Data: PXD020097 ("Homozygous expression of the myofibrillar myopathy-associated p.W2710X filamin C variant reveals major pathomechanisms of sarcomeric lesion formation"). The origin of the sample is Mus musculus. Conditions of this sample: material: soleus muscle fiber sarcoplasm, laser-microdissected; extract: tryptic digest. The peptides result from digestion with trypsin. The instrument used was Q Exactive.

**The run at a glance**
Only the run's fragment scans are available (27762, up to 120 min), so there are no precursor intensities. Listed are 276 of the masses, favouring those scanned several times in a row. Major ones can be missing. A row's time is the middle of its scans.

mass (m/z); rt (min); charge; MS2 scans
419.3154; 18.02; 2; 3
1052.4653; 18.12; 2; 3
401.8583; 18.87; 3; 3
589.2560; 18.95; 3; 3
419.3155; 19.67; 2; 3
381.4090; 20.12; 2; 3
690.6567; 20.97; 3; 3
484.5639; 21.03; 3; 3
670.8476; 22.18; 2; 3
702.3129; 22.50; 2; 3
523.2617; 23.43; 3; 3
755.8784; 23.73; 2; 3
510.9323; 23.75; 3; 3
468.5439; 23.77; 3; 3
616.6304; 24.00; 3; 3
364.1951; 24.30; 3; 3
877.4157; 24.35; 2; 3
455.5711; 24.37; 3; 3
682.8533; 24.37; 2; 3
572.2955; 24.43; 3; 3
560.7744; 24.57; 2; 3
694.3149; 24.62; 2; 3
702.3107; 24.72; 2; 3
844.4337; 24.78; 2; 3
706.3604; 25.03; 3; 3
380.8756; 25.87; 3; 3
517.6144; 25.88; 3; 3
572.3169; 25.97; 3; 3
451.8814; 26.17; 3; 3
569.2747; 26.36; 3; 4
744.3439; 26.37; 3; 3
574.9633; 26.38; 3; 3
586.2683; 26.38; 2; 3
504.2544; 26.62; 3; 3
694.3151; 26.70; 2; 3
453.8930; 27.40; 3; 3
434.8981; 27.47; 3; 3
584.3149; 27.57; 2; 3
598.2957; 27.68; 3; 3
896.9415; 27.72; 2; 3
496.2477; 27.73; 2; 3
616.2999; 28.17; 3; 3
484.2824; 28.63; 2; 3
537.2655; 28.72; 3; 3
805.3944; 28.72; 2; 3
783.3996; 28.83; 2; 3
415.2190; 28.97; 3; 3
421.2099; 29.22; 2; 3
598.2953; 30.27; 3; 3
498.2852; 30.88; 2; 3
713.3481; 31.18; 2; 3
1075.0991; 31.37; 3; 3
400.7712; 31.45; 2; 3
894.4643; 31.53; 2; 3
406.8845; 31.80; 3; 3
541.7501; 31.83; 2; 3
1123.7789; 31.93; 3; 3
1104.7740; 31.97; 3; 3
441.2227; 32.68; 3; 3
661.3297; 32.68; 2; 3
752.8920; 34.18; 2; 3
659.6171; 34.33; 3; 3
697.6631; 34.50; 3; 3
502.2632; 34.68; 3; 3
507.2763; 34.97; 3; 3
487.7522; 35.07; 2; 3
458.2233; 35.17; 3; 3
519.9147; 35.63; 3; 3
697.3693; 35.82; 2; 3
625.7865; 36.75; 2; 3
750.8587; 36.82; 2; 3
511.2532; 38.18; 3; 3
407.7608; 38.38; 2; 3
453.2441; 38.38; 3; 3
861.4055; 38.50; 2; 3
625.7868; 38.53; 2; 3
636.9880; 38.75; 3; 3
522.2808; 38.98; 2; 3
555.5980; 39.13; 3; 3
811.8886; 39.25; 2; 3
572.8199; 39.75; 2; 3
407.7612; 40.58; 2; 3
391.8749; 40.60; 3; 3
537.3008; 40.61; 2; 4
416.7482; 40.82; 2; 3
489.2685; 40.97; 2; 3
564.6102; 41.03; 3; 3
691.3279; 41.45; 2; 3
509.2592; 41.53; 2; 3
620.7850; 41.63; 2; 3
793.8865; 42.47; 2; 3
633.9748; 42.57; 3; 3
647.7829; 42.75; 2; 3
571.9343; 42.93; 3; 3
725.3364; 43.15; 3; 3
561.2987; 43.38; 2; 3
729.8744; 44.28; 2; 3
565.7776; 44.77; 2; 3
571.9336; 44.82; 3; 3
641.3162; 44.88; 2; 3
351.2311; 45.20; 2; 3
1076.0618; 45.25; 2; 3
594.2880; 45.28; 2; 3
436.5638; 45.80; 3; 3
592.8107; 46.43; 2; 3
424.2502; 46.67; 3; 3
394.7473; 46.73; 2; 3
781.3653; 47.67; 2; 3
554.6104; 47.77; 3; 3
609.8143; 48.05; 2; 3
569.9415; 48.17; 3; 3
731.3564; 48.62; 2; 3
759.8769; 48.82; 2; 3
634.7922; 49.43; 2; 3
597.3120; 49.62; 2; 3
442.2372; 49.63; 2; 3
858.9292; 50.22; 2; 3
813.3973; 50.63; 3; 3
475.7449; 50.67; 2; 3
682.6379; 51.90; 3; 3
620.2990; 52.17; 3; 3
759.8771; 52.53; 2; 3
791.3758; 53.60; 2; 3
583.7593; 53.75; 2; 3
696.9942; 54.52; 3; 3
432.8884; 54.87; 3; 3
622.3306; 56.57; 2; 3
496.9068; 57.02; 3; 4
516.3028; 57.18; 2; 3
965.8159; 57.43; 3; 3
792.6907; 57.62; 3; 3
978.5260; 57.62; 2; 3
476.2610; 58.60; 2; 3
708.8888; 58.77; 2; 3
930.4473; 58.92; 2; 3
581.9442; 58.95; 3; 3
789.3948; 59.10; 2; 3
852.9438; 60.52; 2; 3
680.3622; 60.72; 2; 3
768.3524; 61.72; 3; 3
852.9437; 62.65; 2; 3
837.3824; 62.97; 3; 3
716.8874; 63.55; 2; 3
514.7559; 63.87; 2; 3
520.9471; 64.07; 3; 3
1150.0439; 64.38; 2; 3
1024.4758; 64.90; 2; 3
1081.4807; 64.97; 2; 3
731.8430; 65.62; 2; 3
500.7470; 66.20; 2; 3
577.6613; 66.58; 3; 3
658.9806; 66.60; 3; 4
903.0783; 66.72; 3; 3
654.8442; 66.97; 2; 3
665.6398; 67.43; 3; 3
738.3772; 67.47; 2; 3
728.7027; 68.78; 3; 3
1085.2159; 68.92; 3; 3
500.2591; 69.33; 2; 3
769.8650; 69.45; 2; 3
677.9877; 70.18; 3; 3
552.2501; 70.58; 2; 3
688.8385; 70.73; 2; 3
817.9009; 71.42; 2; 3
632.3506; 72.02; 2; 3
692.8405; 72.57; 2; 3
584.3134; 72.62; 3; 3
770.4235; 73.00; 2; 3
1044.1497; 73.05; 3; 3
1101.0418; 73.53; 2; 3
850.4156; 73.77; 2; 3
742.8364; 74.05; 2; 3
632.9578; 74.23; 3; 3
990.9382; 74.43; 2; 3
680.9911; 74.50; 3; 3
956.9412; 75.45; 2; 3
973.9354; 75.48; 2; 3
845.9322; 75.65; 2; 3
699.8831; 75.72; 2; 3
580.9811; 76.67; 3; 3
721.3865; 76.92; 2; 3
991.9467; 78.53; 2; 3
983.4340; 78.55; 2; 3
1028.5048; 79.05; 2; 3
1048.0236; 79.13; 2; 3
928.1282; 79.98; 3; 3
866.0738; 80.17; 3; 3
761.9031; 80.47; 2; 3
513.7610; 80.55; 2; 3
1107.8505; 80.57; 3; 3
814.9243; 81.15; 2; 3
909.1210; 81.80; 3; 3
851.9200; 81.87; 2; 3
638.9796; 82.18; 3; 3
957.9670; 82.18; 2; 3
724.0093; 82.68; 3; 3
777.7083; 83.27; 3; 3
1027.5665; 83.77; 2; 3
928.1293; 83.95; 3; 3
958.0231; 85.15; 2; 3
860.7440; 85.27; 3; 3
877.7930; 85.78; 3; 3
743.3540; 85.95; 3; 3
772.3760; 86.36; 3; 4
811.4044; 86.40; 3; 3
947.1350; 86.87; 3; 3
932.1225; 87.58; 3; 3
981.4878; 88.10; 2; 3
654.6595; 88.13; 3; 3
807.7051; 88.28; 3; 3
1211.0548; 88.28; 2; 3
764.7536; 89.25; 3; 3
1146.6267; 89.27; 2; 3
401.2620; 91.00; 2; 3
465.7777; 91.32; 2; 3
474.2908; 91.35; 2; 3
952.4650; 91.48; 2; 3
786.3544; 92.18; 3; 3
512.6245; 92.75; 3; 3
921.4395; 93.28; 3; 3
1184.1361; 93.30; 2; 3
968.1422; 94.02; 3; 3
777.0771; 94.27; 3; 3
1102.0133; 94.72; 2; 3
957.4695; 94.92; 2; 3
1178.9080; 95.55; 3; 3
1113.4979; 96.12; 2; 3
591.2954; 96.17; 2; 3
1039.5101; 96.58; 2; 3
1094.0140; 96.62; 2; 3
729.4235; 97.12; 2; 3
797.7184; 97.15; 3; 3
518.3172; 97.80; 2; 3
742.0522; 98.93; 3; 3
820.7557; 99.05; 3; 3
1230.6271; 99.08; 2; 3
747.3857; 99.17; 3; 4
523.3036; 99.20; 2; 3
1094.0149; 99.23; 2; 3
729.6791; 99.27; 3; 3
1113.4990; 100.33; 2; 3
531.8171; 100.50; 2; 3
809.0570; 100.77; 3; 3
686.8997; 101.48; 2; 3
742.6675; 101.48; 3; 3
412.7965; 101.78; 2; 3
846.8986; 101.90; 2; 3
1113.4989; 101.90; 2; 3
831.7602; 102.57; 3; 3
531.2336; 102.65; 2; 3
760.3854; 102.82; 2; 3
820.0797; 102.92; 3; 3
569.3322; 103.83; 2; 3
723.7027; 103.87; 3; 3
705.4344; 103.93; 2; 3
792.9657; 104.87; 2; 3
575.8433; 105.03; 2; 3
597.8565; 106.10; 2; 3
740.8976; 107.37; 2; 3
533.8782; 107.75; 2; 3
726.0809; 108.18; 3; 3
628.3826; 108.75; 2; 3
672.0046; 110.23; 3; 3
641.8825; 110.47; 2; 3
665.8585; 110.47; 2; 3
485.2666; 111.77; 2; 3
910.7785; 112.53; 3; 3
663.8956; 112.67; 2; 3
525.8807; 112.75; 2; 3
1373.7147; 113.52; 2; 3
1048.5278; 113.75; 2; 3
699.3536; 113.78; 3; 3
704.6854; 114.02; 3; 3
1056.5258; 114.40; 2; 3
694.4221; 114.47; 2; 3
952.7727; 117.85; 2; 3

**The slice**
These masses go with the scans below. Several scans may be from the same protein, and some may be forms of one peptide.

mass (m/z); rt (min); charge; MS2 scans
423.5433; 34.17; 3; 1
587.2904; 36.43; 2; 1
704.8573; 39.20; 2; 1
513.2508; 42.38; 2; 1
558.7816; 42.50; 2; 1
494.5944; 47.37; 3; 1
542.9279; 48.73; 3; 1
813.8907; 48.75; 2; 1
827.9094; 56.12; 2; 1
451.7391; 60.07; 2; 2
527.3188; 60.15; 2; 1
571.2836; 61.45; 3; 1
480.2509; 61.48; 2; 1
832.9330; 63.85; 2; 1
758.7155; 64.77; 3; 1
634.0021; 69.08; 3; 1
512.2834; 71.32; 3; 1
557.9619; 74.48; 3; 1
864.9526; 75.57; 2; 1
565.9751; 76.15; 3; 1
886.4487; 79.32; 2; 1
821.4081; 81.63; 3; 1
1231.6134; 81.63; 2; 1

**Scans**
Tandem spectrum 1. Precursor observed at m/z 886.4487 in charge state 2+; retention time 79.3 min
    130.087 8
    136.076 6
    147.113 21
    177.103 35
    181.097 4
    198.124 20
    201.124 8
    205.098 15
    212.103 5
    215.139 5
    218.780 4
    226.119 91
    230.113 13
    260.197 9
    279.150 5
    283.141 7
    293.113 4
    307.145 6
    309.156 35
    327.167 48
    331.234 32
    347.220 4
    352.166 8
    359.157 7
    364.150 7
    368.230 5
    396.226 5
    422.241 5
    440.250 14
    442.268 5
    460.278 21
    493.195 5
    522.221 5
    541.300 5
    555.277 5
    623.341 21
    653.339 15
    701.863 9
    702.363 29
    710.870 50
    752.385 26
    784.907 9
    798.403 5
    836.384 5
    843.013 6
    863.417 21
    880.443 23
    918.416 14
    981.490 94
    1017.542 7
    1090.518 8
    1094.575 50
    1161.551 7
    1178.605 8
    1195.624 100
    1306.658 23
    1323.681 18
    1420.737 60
Peptide candidates:
- GFFPQTITQEYEAIK (confident)
Matched peaks:
* 130.087 = y1-NH3
* 136.076 = immonium Y
* 147.113 = y1
* 177.103 = a2
* 198.124 = internal PQ-CO
* 205.098 = b2
* 212.103 = internal QT-H2O
* 215.139 = internal TI
* 226.119 = internal PQ
* 230.113 = internal QT
* 260.197 = y2
* 293.113 = internal EY
* 309.156 = internal PQT-H2O
* 327.167 = internal PQT
* 331.234 = y3
* 352.166 = b3
* 359.157 = internal TQE
* 364.150 = internal YEA
* 440.250 = internal PQTI
* 442.268 = y4-H2O
* 460.278 = y4
* 493.195 = internal EYEA
* 522.221 = internal TQEY
* 541.300 = internal PQTIT
* 623.341 = y5
* 653.339 = y11-H2O++
* 701.863 = y12-H2O++
* 702.363 = y12-NH3++
* 710.870 = y12++
* 752.385 = y6
* 863.417 = y7-NH3
* 880.443 = y7
* 981.490 = y8
* 1094.575 = y9
* 1178.605 = y10-NH3
* 1195.624 = y10
* 1306.658 = y11-NH3
* 1323.681 = y11
* 1420.737 = y12

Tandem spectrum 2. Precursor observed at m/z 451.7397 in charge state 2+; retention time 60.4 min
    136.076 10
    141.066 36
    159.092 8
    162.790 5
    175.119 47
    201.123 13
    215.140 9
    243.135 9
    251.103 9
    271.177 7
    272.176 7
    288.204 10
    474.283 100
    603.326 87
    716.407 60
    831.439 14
Peptide candidates:
- ADLEWLR (confident)
Matched peaks:
* 159.092 = immonium W
* 175.119 = y1
* 215.140 = internal LE-CO
* 243.135 = internal LE
* 271.177 = y2-NH3
* 288.204 = y2
* 474.283 = y3
* 603.326 = y4
* 716.407 = y5
* 831.439 = y6

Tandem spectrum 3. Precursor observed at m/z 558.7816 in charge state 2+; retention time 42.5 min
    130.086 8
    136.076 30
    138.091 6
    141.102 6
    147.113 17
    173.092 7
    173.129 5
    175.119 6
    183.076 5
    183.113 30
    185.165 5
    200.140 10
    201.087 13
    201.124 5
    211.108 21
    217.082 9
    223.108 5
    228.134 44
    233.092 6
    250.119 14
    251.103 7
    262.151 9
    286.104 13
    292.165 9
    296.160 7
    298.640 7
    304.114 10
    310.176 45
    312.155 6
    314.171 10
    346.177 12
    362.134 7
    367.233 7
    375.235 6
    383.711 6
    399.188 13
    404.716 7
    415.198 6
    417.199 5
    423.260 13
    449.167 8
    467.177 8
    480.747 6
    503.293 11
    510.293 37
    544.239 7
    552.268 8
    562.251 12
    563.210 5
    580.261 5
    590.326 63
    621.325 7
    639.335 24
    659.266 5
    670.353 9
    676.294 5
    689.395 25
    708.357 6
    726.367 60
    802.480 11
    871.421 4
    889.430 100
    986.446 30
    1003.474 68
Peptide candidates:
- INYSESLYK (confident)
Matched peaks:
* 130.086 = y1-NH3
* 136.076 = immonium Y
* 147.113 = y1
* 173.129 = internal SL-CO
* 183.113 = internal SL-H2O
* 200.140 = a2
* 201.124 = internal SL
* 211.108 = b2-NH3
* 217.082 = internal SE
* 223.108 = internal YS-CO
* 228.134 = b2
* 233.092 = internal YS-H2O
* 251.103 = internal YS
* 286.104 = internal SES-H2O
* 292.165 = y2-H2O
* 304.114 = internal SES
* 310.176 = y2
* 417.199 = internal SESL
* 423.260 = y3
* 467.177 = internal YSES
* 510.293 = y4
* 621.325 = y5-H2O
* 639.335 = y5
* 676.294 = b6-H2O
* 708.357 = y6-H2O
* 726.367 = y6
* 871.421 = y7-H2O
* 889.430 = y7
* 986.446 = y8-NH3
* 1003.474 = y8

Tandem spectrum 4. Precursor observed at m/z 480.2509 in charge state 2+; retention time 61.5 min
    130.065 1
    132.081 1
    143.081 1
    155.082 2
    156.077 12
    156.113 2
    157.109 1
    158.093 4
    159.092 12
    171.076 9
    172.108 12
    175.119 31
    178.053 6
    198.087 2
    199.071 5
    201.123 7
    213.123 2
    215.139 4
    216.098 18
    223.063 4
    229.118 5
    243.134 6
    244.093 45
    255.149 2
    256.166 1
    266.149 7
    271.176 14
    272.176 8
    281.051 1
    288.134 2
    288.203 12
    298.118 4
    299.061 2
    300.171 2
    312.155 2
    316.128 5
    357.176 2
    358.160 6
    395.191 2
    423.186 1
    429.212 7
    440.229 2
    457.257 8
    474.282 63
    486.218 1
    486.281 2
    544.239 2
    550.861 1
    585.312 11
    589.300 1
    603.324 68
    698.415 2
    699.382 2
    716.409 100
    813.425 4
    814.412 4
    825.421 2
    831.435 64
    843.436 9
Compared with scan 2, the neutral mass is about 57.02 Da heavier. Recurring here: scan 2's y1, y2, y3, y4, y5 and y6.
Peptide candidates:
- (cam)-ADLEWLR (fairly confident)
Matched peaks:
* 157.109 = y1-H2O
* 158.093 = y1-NH3
* 159.092 = immonium W
* 175.119 = y1
* 201.123 = internal DL-CO
* 215.139 = internal LE-CO
* 216.098 = a2
* 229.118 = internal DL
* 243.134 = internal LE
* 244.093 = b2
* 271.176 = y2-NH3
* 272.176 = internal WL-CO
* 288.134 = internal EW-CO
* 288.203 = y2
* 298.118 = internal EW-H2O
* 300.171 = internal WL
* 316.128 = internal EW
* 357.176 = b3
* 358.160 = internal DLE
* 429.212 = internal LEW
* 457.257 = y3-NH3
* 474.282 = y3
* 486.218 = b4
* 544.239 = internal DLEW
* 585.312 = y4-H2O
* 603.324 = y4
* 699.382 = y5-NH3
* 716.409 = y5
* 813.425 = y6-H2O
* 814.412 = y6-NH3
* 831.435 = y6

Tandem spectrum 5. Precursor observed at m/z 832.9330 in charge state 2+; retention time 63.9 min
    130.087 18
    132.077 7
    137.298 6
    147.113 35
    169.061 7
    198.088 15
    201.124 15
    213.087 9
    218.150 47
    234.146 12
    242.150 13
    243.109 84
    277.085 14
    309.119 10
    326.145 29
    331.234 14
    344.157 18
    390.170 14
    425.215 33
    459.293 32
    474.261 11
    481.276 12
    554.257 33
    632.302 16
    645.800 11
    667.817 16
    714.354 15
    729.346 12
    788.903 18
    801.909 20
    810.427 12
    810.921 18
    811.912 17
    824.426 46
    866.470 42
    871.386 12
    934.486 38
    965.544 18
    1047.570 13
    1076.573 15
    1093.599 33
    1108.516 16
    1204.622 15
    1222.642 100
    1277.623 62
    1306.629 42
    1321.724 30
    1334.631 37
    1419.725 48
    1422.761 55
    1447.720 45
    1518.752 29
Peptide candidates: no confident match

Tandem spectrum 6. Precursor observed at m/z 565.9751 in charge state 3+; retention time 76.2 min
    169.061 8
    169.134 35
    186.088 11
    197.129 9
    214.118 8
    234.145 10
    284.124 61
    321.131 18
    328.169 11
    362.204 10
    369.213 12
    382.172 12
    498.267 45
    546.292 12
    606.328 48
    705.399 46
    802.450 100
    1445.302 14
Peptide candidates:
- ANVNVPADIPVMLQSK (fairly confident)
Matched peaks:
* 169.061 = b2-NH3
* 169.134 = internal VP-CO
* 186.088 = b2
* 197.129 = internal VP
* 214.118 = internal NV
* 234.145 = y2
* 284.124 = internal PAD
* 328.169 = internal PVM
* 362.204 = y3
* 382.172 = b4-NH3
* 498.267 = b5
* 606.328 = y5
* 705.399 = y6
* 802.450 = y7

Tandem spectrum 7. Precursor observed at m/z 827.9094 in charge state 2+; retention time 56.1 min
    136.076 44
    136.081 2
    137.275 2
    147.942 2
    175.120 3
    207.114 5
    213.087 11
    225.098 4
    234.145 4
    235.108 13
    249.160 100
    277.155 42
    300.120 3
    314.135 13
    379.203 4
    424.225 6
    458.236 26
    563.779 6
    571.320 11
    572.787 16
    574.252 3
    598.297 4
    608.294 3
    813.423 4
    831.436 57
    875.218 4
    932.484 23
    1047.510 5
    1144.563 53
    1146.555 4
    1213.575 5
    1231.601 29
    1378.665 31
Peptide candidates:
- YIFSPDTPYISHSK (confident)
Matched peaks:
* 136.076 = immonium Y
* 207.114 = internal FS-CO
* 213.087 = internal PD
* 225.098 = internal SH
* 234.145 = y2
* 235.108 = internal FS
* 249.160 = a2
* 277.155 = b2
* 300.120 = internal SPD
* 314.135 = internal PDT
* 424.225 = b3
* 458.236 = y4
* 563.779 = y10-H2O++
* 571.320 = y5
* 572.787 = y10++
* 574.252 = internal PDTPY
* 598.297 = internal PYISH
* 813.423 = y7-H2O
* 831.436 = y7
* 932.484 = y8
* 1047.510 = y9
* 1144.563 = y10
* 1213.575 = y11-H2O
* 1231.601 = y11
* 1378.665 = y12

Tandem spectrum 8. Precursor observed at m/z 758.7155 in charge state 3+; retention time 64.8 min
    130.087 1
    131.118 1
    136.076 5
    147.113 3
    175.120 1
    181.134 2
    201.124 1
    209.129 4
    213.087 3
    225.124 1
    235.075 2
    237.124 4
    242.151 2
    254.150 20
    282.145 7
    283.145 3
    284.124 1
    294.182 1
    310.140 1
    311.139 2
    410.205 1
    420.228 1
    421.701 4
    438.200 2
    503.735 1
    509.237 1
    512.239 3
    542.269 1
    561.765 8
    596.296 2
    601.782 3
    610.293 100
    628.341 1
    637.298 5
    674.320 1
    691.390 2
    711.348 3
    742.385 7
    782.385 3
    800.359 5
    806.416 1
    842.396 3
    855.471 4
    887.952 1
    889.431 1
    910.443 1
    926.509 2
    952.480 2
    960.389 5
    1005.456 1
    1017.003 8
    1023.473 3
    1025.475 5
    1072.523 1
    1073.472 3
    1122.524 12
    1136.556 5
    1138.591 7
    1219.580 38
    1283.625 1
Peptide candidates:
- Q(-nh3)PLHHYTYLPDALSLEHTR (doubtful)
Matched peaks:
* 136.076 = immonium Y
* 175.120 = y1
* 294.182 = a3
* 421.701 = b7-H2O++
* 512.239 = b8++
* 542.269 = y4
* 596.296 = b5
* 742.385 = y6
* 842.396 = b7-H2O
* 855.471 = y7
* 926.509 = y8
* 1005.456 = b8-H2O
* 1023.473 = b8
* 1136.556 = b9
* 1138.591 = y10

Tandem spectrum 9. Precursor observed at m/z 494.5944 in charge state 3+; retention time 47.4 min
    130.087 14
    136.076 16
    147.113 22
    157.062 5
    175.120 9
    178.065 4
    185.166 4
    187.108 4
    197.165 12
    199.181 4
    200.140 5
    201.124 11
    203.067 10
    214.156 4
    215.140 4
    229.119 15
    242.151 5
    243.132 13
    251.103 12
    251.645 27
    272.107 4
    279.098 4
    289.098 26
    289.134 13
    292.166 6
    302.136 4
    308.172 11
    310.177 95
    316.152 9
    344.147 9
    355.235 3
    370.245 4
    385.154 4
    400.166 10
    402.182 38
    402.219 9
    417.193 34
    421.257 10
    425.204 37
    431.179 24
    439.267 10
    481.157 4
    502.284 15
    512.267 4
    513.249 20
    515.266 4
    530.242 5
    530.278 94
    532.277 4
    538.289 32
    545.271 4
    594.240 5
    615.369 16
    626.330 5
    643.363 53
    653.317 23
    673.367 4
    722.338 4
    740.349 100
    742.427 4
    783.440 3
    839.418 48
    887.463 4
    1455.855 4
Peptide candidates:
- KC(cam)QILVSDIDYK (confident)
Matched peaks:
* 130.087 = y1-NH3
* 136.076 = immonium Y
* 147.113 = y1
* 187.108 = internal VS
* 201.124 = internal DI-CO
* 203.067 = internal SD
* 214.156 = internal QI-CO
* 229.119 = internal DI
* 242.151 = internal QI
* 251.103 = internal DY-CO
* 272.107 = b2-NH3
* 279.098 = internal DY
* 289.098 = internal C(cam)Q
* 289.134 = b2
* 292.166 = y2-H2O
* 302.136 = internal VSD
* 310.177 = y2
* 316.152 = internal SDI
* 344.147 = internal DID
* 355.235 = internal QIL
* 400.166 = b3-NH3
* 402.182 = internal C(cam)QI
* 417.193 = b3
* 425.204 = y3
* 431.179 = internal SDID
* 502.284 = a4
* 512.267 = b4-H2O
* 513.249 = b4-NH3
* 515.266 = internal C(cam)QIL
* 530.278 = b4
* 538.289 = y4
* 615.369 = a5
* 626.330 = b5-NH3
* 643.363 = b5
* 653.317 = y5
* 722.338 = y6-H2O
* 740.349 = y6
* 742.427 = b6
* 839.418 = y7

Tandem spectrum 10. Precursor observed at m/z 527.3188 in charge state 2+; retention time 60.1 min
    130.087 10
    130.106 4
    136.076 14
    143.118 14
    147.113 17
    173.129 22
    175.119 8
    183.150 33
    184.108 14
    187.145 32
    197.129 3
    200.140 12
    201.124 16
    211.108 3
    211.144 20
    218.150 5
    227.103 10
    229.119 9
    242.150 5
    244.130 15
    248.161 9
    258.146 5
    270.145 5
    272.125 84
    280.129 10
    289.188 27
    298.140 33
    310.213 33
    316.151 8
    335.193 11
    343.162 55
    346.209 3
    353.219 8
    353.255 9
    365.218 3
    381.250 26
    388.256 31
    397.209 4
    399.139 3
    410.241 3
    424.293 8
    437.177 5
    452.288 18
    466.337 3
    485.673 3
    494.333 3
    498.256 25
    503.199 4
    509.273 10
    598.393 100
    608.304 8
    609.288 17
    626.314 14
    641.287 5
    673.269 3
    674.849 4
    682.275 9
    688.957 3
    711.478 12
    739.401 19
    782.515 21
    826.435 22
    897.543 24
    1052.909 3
Peptide candidates:
- (cam)-VDAIPIVAAK (fairly confident)
Matched peaks:
* 130.087 = y1-NH3
* 147.113 = y1
* 183.150 = internal IP-CO
* 200.140 = y2-H2O
* 201.124 = y2-NH3
* 211.144 = internal IP
* 218.150 = y2
* 242.150 = internal VAA
* 244.130 = a2
* 272.125 = b2
* 289.188 = y3
* 310.213 = internal PIV
* 343.162 = b3
* 381.250 = internal PIVA
* 388.256 = y4
* 397.209 = internal DAIP
* 452.288 = internal PIVAA
* 598.393 = y6
* 711.478 = y7
* 782.515 = y8
* 897.543 = y9

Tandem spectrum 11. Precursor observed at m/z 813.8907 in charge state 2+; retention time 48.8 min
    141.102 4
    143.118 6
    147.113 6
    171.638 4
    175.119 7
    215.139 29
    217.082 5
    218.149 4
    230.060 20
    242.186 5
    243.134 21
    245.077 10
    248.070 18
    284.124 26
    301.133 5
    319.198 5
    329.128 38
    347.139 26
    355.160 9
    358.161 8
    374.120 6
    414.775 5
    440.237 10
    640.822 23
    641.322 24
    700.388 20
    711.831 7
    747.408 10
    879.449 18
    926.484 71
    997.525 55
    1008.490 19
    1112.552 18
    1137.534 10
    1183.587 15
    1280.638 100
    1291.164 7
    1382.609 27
Peptide candidates:
- C(cam)SVPADAPEFIQHR (confident)
Matched peaks:
* 175.119 = y1
* 230.060 = b2-H2O
* 248.070 = b2
* 284.124 = internal PAD
* 329.128 = b3-H2O
* 347.139 = b3
* 355.160 = internal PADA
* 440.237 = y3
* 640.822 = y11++
* 641.322 = y11++ 13C
* 700.388 = y5
* 926.484 = y7
* 997.525 = y8
* 1112.552 = y9
* 1183.587 = y10
* 1280.638 = y11

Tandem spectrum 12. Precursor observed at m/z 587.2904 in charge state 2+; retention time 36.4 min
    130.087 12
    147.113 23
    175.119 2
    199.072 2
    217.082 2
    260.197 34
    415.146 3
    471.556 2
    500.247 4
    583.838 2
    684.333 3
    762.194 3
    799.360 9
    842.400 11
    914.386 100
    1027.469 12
Peptide candidates:
- (pyro)-QSSEIRDDIK (confident)
Matched peaks:
* 130.087 = y1-NH3
* 147.113 = y1
* 199.072 = b2
* 217.082 = internal SE
* 260.197 = y2
* 415.146 = b4
* 500.247 = internal IRDD
* 684.333 = b6
* 799.360 = b7
* 914.386 = b8
* 1027.469 = b9

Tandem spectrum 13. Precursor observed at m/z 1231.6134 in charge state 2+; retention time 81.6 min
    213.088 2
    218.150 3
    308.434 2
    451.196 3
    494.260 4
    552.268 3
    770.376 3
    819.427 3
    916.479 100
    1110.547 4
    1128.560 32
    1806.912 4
Peptide candidates:
- GLTEQQTQFTSLPDPPEVEFAK (tentative)
Matched peaks:
* 213.088 = internal PD
* 218.150 = y2
* 494.260 = y4
* 552.268 = internal PPEVE
* 819.427 = y7
* 916.479 = y8
* 1110.547 = y10-H2O
* 1128.560 = y10

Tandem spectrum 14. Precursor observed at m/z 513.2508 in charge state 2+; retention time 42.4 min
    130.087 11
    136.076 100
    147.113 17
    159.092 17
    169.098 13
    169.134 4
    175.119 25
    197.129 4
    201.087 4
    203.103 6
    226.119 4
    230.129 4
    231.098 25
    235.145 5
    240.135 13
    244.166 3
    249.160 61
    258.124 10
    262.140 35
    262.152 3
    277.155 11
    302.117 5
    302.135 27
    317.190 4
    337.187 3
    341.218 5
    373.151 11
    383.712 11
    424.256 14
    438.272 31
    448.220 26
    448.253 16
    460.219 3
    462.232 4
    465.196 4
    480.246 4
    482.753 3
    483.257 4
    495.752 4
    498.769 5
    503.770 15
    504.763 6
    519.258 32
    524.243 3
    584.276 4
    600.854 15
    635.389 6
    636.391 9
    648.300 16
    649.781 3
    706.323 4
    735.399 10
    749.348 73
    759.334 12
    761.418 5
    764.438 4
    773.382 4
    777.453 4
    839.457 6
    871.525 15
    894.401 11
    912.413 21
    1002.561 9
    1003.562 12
Peptide candidates:
- LYTEAWDK (confident)
Matched peaks:
* 130.087 = y1-NH3
* 136.076 = immonium Y
* 147.113 = y1
* 159.092 = immonium W
* 201.087 = internal EA
* 203.103 = internal TE-CO
* 230.129 = internal AW-CO
* 231.098 = internal TE
* 249.160 = a2
* 258.124 = internal AW
* 262.140 = y2
* 277.155 = b2
* 302.117 = internal WD
* 302.135 = internal TEA
* 373.151 = internal AWD
* 448.220 = y3
* 465.196 = internal YTEA
* 519.258 = y4
* 648.300 = y5
* 749.348 = y6
* 894.401 = y7-H2O
* 912.413 = y7

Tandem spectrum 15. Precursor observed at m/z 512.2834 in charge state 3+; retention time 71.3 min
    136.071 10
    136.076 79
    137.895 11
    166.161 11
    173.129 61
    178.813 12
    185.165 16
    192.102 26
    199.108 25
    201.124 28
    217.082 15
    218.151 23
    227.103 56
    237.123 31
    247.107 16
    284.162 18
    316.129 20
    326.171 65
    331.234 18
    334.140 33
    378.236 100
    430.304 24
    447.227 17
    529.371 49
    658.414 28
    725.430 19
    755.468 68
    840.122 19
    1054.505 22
Peptide candidates:
- YTSIVDTPEVVLAK (fairly confident)
Matched peaks:
* 136.076 = immonium Y
* 199.108 = internal TP
* 201.124 = y2-NH3
* 217.082 = internal DT
* 218.151 = y2
* 227.103 = internal PE
* 237.123 = a2
* 247.107 = b2-H2O
* 326.171 = internal PEV
* 331.234 = y3
* 334.140 = b3-H2O
* 378.236 = y7++
* 430.304 = y4
* 447.227 = b4-H2O
* 529.371 = y5
* 658.414 = y6
* 755.468 = y7

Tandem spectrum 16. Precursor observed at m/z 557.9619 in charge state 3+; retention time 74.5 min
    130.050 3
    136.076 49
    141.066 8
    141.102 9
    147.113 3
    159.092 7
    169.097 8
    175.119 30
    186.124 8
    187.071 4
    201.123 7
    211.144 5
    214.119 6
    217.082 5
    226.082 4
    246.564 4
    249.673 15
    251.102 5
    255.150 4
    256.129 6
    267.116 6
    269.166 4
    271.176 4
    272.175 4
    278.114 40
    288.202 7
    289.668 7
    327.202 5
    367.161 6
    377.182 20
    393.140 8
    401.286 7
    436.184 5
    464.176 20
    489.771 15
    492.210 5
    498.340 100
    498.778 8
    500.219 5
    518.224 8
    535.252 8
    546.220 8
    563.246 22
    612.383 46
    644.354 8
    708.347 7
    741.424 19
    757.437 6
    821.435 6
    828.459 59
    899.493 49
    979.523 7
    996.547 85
Peptide candidates:
- ADYNVLPASENPLLR (confident)
Matched peaks:
* 136.076 = immonium Y
* 141.102 = internal PA-CO
* 169.097 = internal PA
* 175.119 = y1
* 186.124 = internal NV-CO
* 187.071 = b2
* 211.144 = internal LP
* 214.119 = internal NV
* 217.082 = internal SE
* 249.673 = y4++
* 256.129 = internal PAS
* 271.176 = y2-NH3
* 278.114 = internal YN
* 288.202 = y2
* 327.202 = internal NVL
* 377.182 = internal YNV
* 393.140 = internal DYN
* 401.286 = y3
* 436.184 = a4
* 464.176 = b4
* 489.771 = y9-H2O++
* 492.210 = internal DYNV
* 498.340 = y4
* 498.778 = y9++
* 535.252 = a5
* 546.220 = b5-NH3
* 563.246 = b5
* 612.383 = y5
* 741.424 = y6
* 828.459 = y7
* 899.493 = y8
* 979.523 = y9-NH3
* 996.547 = y9

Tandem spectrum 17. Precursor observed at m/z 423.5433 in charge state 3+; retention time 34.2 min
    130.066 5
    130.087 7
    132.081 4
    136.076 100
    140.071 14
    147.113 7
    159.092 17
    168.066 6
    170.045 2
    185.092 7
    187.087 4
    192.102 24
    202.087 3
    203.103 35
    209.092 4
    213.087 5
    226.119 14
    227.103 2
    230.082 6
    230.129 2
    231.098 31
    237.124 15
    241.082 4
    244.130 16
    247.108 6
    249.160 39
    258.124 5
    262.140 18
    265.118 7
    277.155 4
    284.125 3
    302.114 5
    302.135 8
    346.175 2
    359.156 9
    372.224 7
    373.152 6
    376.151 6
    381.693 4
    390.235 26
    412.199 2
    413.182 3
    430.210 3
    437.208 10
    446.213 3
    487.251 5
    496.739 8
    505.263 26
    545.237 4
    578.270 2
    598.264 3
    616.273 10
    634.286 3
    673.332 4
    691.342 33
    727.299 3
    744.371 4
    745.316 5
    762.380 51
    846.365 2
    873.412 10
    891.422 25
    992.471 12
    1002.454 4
Compared with scan 14, this peptide measures about 243.12 Da heavier. Shared peaks include that scan's b2, y1 and y2. Shifted by that mass: scan 14's y3 to 691.342 (y5 here), y4 to 762.380 (y6 here), y5 to 891.422 (y7 here), y6 to 992.471 (y8 here).
Peptide candidates:
- LYTEAWDKDK (confident)
Matched peaks:
* 130.087 = y1-NH3
* 136.076 = immonium Y
* 147.113 = y1
* 159.092 = immonium W
* 203.103 = internal TE-CO
* 213.087 = internal TE-H2O
* 230.129 = internal AW-CO
* 231.098 = internal TE
* 237.124 = internal YT-CO
* 244.130 = y2-H2O
* 247.108 = internal YT-H2O
* 249.160 = a2
* 258.124 = internal AW
* 262.140 = y2
* 265.118 = internal YT
* 277.155 = b2
* 284.125 = internal TEA-H2O
* 302.114 = internal WD
* 302.135 = internal TEA
* 346.175 = y5++
* 359.156 = internal DKD
* 372.224 = y3-H2O
* 373.152 = internal AWD
* 381.693 = y6++
* 390.235 = y3
* 430.210 = internal WDK
* 437.208 = y7-H2O++
* 446.213 = y7++
* 487.251 = y4-H2O
* 496.739 = y8++
* 505.263 = y4
* 545.237 = internal WDKD
* 578.270 = y9++
* 673.332 = y5-H2O
* 691.342 = y5
* 744.371 = y6-H2O
* 762.380 = y6
* 873.412 = y7-H2O
* 891.422 = y7
* 992.471 = y8

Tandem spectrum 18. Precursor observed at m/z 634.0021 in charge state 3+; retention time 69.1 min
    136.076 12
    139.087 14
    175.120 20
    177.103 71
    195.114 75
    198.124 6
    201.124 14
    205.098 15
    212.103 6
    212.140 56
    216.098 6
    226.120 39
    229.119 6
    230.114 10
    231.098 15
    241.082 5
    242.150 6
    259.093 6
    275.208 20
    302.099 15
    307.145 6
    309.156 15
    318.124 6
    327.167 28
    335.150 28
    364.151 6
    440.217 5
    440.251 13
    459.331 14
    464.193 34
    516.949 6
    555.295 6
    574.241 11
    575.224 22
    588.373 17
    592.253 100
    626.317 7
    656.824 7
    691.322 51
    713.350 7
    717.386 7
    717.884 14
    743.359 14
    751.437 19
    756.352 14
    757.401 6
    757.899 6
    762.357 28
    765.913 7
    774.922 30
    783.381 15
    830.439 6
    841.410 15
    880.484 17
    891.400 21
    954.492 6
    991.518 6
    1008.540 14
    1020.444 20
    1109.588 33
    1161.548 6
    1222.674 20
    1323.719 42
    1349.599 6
Relative to scan 1, the neutral mass is about 128.10 Da heavier. The peaks in common include scan 1's b2. Shifted by that mass: that scan's y1 to 275.208 (y2 here), y3 to 459.331 (y4 here), y4 to 588.373 (y5 here), y5 to 751.437 (y6 here), y6 to 880.484 (y7 here).
Peptide candidates:
- GFFPQTITQEYEAIKK (confident)
Matched peaks:
* 136.076 = immonium Y
* 177.103 = a2
* 205.098 = b2
* 275.208 = y2
* 309.156 = internal PQT-H2O
* 327.167 = internal PQT
* 364.151 = internal YEA
* 440.251 = internal PQTI
* 459.331 = y4
* 516.949 = y13+++
* 555.295 = y9++
* 588.373 = y5
* 717.386 = y12-H2O++
* 717.884 = y12-NH3++
* 751.437 = y6
* 765.913 = y13-H2O++
* 774.922 = y13++
* 880.484 = y7
* 991.518 = y8-NH3
* 1008.540 = y8
* 1109.588 = y9
* 1222.674 = y10
* 1323.719 = y11

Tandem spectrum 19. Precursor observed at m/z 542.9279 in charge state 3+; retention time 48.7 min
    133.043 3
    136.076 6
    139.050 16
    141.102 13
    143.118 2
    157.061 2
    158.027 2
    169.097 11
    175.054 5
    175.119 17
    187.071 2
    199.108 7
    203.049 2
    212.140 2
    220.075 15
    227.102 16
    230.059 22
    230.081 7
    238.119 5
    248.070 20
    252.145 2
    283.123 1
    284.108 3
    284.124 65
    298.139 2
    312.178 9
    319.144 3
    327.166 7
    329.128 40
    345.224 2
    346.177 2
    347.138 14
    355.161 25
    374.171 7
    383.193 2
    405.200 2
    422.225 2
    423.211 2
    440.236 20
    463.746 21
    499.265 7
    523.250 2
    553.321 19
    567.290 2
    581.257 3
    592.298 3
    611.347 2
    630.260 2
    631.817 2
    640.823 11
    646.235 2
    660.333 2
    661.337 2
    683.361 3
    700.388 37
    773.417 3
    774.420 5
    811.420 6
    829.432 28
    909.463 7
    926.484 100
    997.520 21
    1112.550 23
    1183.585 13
Same neutral mass as scan 11, in a different charge state and at about the same time. Shared peaks include scan 11's y1, y3, y5, y7, y8, y9, y10 and y11++.
Peptide candidates:
- C(cam)SVPADAPEFIQHR (confident)
Matched peaks:
* 133.043 = a1
* 141.102 = internal PA-CO
* 169.097 = internal PA
* 175.119 = y1
* 187.071 = internal AD
* 199.108 = internal PE-CO
* 220.075 = a2
* 227.102 = internal PE
* 230.059 = b2-H2O
* 248.070 = b2
* 284.124 = internal PAD
* 298.139 = internal APE
* 312.178 = y2
* 319.144 = a3
* 329.128 = b3-H2O
* 347.138 = b3
* 355.161 = internal PADA
* 374.171 = internal PEF
* 383.193 = internal VPAD
* 422.225 = y3-H2O
* 423.211 = y3-NH3
* 440.236 = y3
* 463.746 = y7++
* 499.265 = y8++
* 553.321 = y4
* 581.257 = internal PADAPE
* 592.298 = y10++
* 630.260 = b6
* 631.817 = y11-H2O++
* 640.823 = y11++
* 683.361 = y5-NH3
* 700.388 = y5
* 811.420 = y6-H2O
* 829.432 = y6
* 909.463 = y7-NH3
* 926.484 = y7
* 997.520 = y8
* 1112.550 = y9
* 1183.585 = y10

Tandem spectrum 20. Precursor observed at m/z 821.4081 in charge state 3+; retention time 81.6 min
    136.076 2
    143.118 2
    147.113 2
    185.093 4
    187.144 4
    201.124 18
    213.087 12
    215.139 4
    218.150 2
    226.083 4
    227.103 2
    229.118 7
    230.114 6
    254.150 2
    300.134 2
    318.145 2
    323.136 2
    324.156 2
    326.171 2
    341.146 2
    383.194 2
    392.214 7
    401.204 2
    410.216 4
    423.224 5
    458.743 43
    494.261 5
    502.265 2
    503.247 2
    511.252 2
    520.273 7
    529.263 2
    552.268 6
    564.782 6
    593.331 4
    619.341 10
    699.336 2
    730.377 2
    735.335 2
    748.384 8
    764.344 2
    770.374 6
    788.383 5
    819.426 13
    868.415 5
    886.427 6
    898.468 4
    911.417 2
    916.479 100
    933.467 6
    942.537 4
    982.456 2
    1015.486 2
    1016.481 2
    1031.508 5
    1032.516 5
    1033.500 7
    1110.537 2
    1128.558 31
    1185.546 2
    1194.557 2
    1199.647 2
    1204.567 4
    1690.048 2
Peptide candidates:
- GLTEQQTQFTSLPDPPEVEFAK (confident)
Matched peaks:
* 143.118 = a2
* 147.113 = y1
* 185.093 = internal PD-CO
* 187.144 = internal LT-CO
* 201.124 = y2-NH3
* 213.087 = internal PD
* 215.139 = internal LT
* 218.150 = y2
* 227.103 = internal PE
* 229.118 = internal EV
* 230.114 = internal QT
* 254.150 = b3-H2O
* 324.156 = internal PPE
* 326.171 = internal LPD
* 383.194 = b4-H2O
* 401.204 = b4
* 410.216 = y7++
* 423.224 = internal LPDP
* 458.743 = y8++
* 494.261 = y4
* 511.252 = b5-H2O
* 529.263 = b5
* 552.268 = internal PPEVE
* 564.782 = y10++
* 593.331 = y5
* 699.336 = internal PPEVEF
* 819.426 = y7
* 868.415 = b8-H2O
* 886.427 = b8
* 898.468 = y8-H2O
* 916.479 = y8
* 1015.486 = b9-H2O
* 1016.481 = b9-H2O 13C
* 1031.508 = y9
* 1032.516 = y9 13C
* 1033.500 = b9
* 1128.558 = y10

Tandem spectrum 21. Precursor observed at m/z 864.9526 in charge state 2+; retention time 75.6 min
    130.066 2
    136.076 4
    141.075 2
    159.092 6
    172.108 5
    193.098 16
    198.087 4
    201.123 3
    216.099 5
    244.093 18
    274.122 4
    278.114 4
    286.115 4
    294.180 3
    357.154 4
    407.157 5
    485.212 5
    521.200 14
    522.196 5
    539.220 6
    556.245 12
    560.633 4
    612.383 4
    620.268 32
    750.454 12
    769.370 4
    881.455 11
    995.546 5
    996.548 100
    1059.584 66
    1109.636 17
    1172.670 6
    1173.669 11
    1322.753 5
Peptide candidates:
- (cam)-ADYNVLPASENPLLR (tentative)
Matched peaks:
* 136.076 = immonium Y
* 216.099 = a2
* 244.093 = b2
* 278.114 = internal YN
* 407.157 = b3
* 521.200 = b4
* 612.383 = y5
* 620.268 = b5
* 996.548 = y9
* 1109.636 = y10
* 1322.753 = y12

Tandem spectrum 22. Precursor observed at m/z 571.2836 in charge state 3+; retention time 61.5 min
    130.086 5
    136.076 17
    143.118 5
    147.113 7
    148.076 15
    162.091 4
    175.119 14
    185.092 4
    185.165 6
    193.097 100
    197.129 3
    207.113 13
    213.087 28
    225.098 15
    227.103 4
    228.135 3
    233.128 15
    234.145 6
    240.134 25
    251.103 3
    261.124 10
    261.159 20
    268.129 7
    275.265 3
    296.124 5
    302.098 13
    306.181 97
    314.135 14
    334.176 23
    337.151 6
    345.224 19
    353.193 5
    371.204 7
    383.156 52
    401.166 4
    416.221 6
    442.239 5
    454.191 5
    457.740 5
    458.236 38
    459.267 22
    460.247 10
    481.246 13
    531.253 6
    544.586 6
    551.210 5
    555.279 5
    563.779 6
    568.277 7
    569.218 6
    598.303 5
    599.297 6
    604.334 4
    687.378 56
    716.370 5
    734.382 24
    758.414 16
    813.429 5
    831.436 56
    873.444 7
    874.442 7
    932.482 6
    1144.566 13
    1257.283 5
Against scan 7, the neutral mass is about 57.02 Da heavier. Recurring here: that scan's y2, y4, y7, y8 and y10. Moved by the same mass: scan 7's b2 to 334.176, b3 to 481.246.
Peptide candidates:
- (cam)-YIFSPDTPYISHSK (leaning)
Matched peaks:
* 130.086 = y1-NH3
* 136.076 = immonium Y
* 147.113 = y1
* 185.092 = internal SP
* 193.097 = a1
* 213.087 = internal PD
* 225.098 = internal SH
* 233.128 = internal PY-CO
* 234.145 = y2
* 261.124 = internal PY
* 261.159 = internal IF
* 296.124 = internal PDT-H2O
* 306.181 = a2
* 314.135 = internal PDT
* 334.176 = b2
* 353.193 = y3-H2O
* 371.204 = y3
* 401.166 = internal SPDT
* 416.221 = y7++
* 457.740 = y8-H2O++
* 458.236 = y4
* 481.246 = b3
* 563.779 = y10-H2O++
* 568.277 = b4
* 598.303 = internal PYISH
* 716.370 = y6-H2O
* 734.382 = y6
* 813.429 = y7-H2O
* 831.436 = y7
* 932.482 = y8
* 1144.566 = y10

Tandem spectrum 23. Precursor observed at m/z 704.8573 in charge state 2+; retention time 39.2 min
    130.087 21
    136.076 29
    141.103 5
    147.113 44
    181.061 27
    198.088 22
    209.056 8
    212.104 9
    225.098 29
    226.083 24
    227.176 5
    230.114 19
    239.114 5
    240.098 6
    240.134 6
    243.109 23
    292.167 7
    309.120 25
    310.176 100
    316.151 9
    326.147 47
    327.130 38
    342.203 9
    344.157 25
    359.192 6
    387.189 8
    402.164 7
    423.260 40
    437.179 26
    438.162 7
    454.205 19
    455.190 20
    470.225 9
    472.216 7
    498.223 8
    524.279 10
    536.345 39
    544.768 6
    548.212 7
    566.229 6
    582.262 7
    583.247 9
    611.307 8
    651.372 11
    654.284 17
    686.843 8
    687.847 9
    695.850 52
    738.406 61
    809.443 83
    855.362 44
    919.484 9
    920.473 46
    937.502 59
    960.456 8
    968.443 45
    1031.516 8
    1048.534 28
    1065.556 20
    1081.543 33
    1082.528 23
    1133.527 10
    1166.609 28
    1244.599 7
Peptide candidates:
- QNTQQASDILYK (confident)
Matched peaks:
* 130.087 = y1-NH3
* 136.076 = immonium Y
* 147.113 = y1
* 212.104 = internal TQ-H2O
* 225.098 = b2-H2O
* 226.083 = b2-NH3
* 227.176 = internal IL
* 230.114 = internal TQ
* 243.109 = b2
* 292.167 = y2-H2O
* 310.176 = y2
* 316.151 = internal SDI
* 326.147 = b3-H2O
* 327.130 = b3-NH3
* 342.203 = internal DIL
* 344.157 = b3
* 387.189 = internal ASDI
* 402.164 = internal QASD
* 423.260 = y3
* 454.205 = b4-H2O
* 455.190 = b4-NH3
* 472.216 = b4
* 524.279 = y9-H2O++
* 536.345 = y4
* 582.262 = b5-H2O
* 583.247 = b5-NH3
* 651.372 = y5
* 654.284 = b6-NH3
* 695.850 = prec-H2O++
* 738.406 = y6
* 809.443 = y7
* 855.362 = b8-H2O
* 919.484 = y8-H2O
* 920.473 = y8-NH3
* 937.502 = y8
* 968.443 = b9-H2O
* 1048.534 = y9-NH3
* 1065.556 = y9
* 1166.609 = y10
* 1244.599 = b11-H2O

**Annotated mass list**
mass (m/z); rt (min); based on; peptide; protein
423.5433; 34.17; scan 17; LYTEAWDKDK; Neb
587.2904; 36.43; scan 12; (pyro)-QSSEIRDDIK; Neb
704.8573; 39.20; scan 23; QNTQQASDILYK; Neb
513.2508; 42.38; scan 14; LYTEAWDK; Neb
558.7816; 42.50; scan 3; INYSESLYK; Neb
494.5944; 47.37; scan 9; KC(cam)QILVSDIDYK; Neb
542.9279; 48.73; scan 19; C(cam)SVPADAPEFIQHR; Neb
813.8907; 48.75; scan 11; C(cam)SVPADAPEFIQHR; Neb
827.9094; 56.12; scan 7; YIFSPDTPYISHSK; Neb
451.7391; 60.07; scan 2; ADLEWLR; Neb
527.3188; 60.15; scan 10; (cam)-VDAIPIVAAK; Neb
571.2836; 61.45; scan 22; (cam)-YIFSPDTPYISHSK (uncertain); Neb, if the peptide is right
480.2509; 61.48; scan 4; (cam)-ADLEWLR; Neb
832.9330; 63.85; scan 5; unknown; -
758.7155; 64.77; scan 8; Q(-nh3)PLHHYTYLPDALSLEHTR (only a guess); Neb, if the peptide is right
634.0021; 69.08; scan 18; GFFPQTITQEYEAIKK; Neb
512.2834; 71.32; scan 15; YTSIVDTPEVVLAK; Neb
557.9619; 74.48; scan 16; ADYNVLPASENPLLR; Neb
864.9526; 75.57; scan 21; (cam)-ADYNVLPASENPLLR (only a guess); Neb, if the peptide is right
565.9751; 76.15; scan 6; ANVNVPADIPVMLQSK; Neb
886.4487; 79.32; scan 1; GFFPQTITQEYEAIK; Neb
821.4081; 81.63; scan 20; GLTEQQTQFTSLPDPPEVEFAK; Neb
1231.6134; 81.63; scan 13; GLTEQQTQFTSLPDPPEVEFAK (uncertain); Neb, if the peptide is right

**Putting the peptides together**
- Scans 1, 2, 3, 4, 6, 7, 9, 10, 11, 12, 14, 15, 16, 17, 18, 19, 20 and 23: 16 peptides of Nebulin (Neb, A0A571BF58). These scans cover residues 240-261, 354-368, 464-479, 779-792, 1246-1257, 2960-2969, 3095-3106, 3232-3240, 3255-3264, 3867-3873, 4428-4443, 4638-4651, 4894-4903 and 5159-5172 of its 7523 residues. Scans 8, 13, 21 and 22 may belong here too.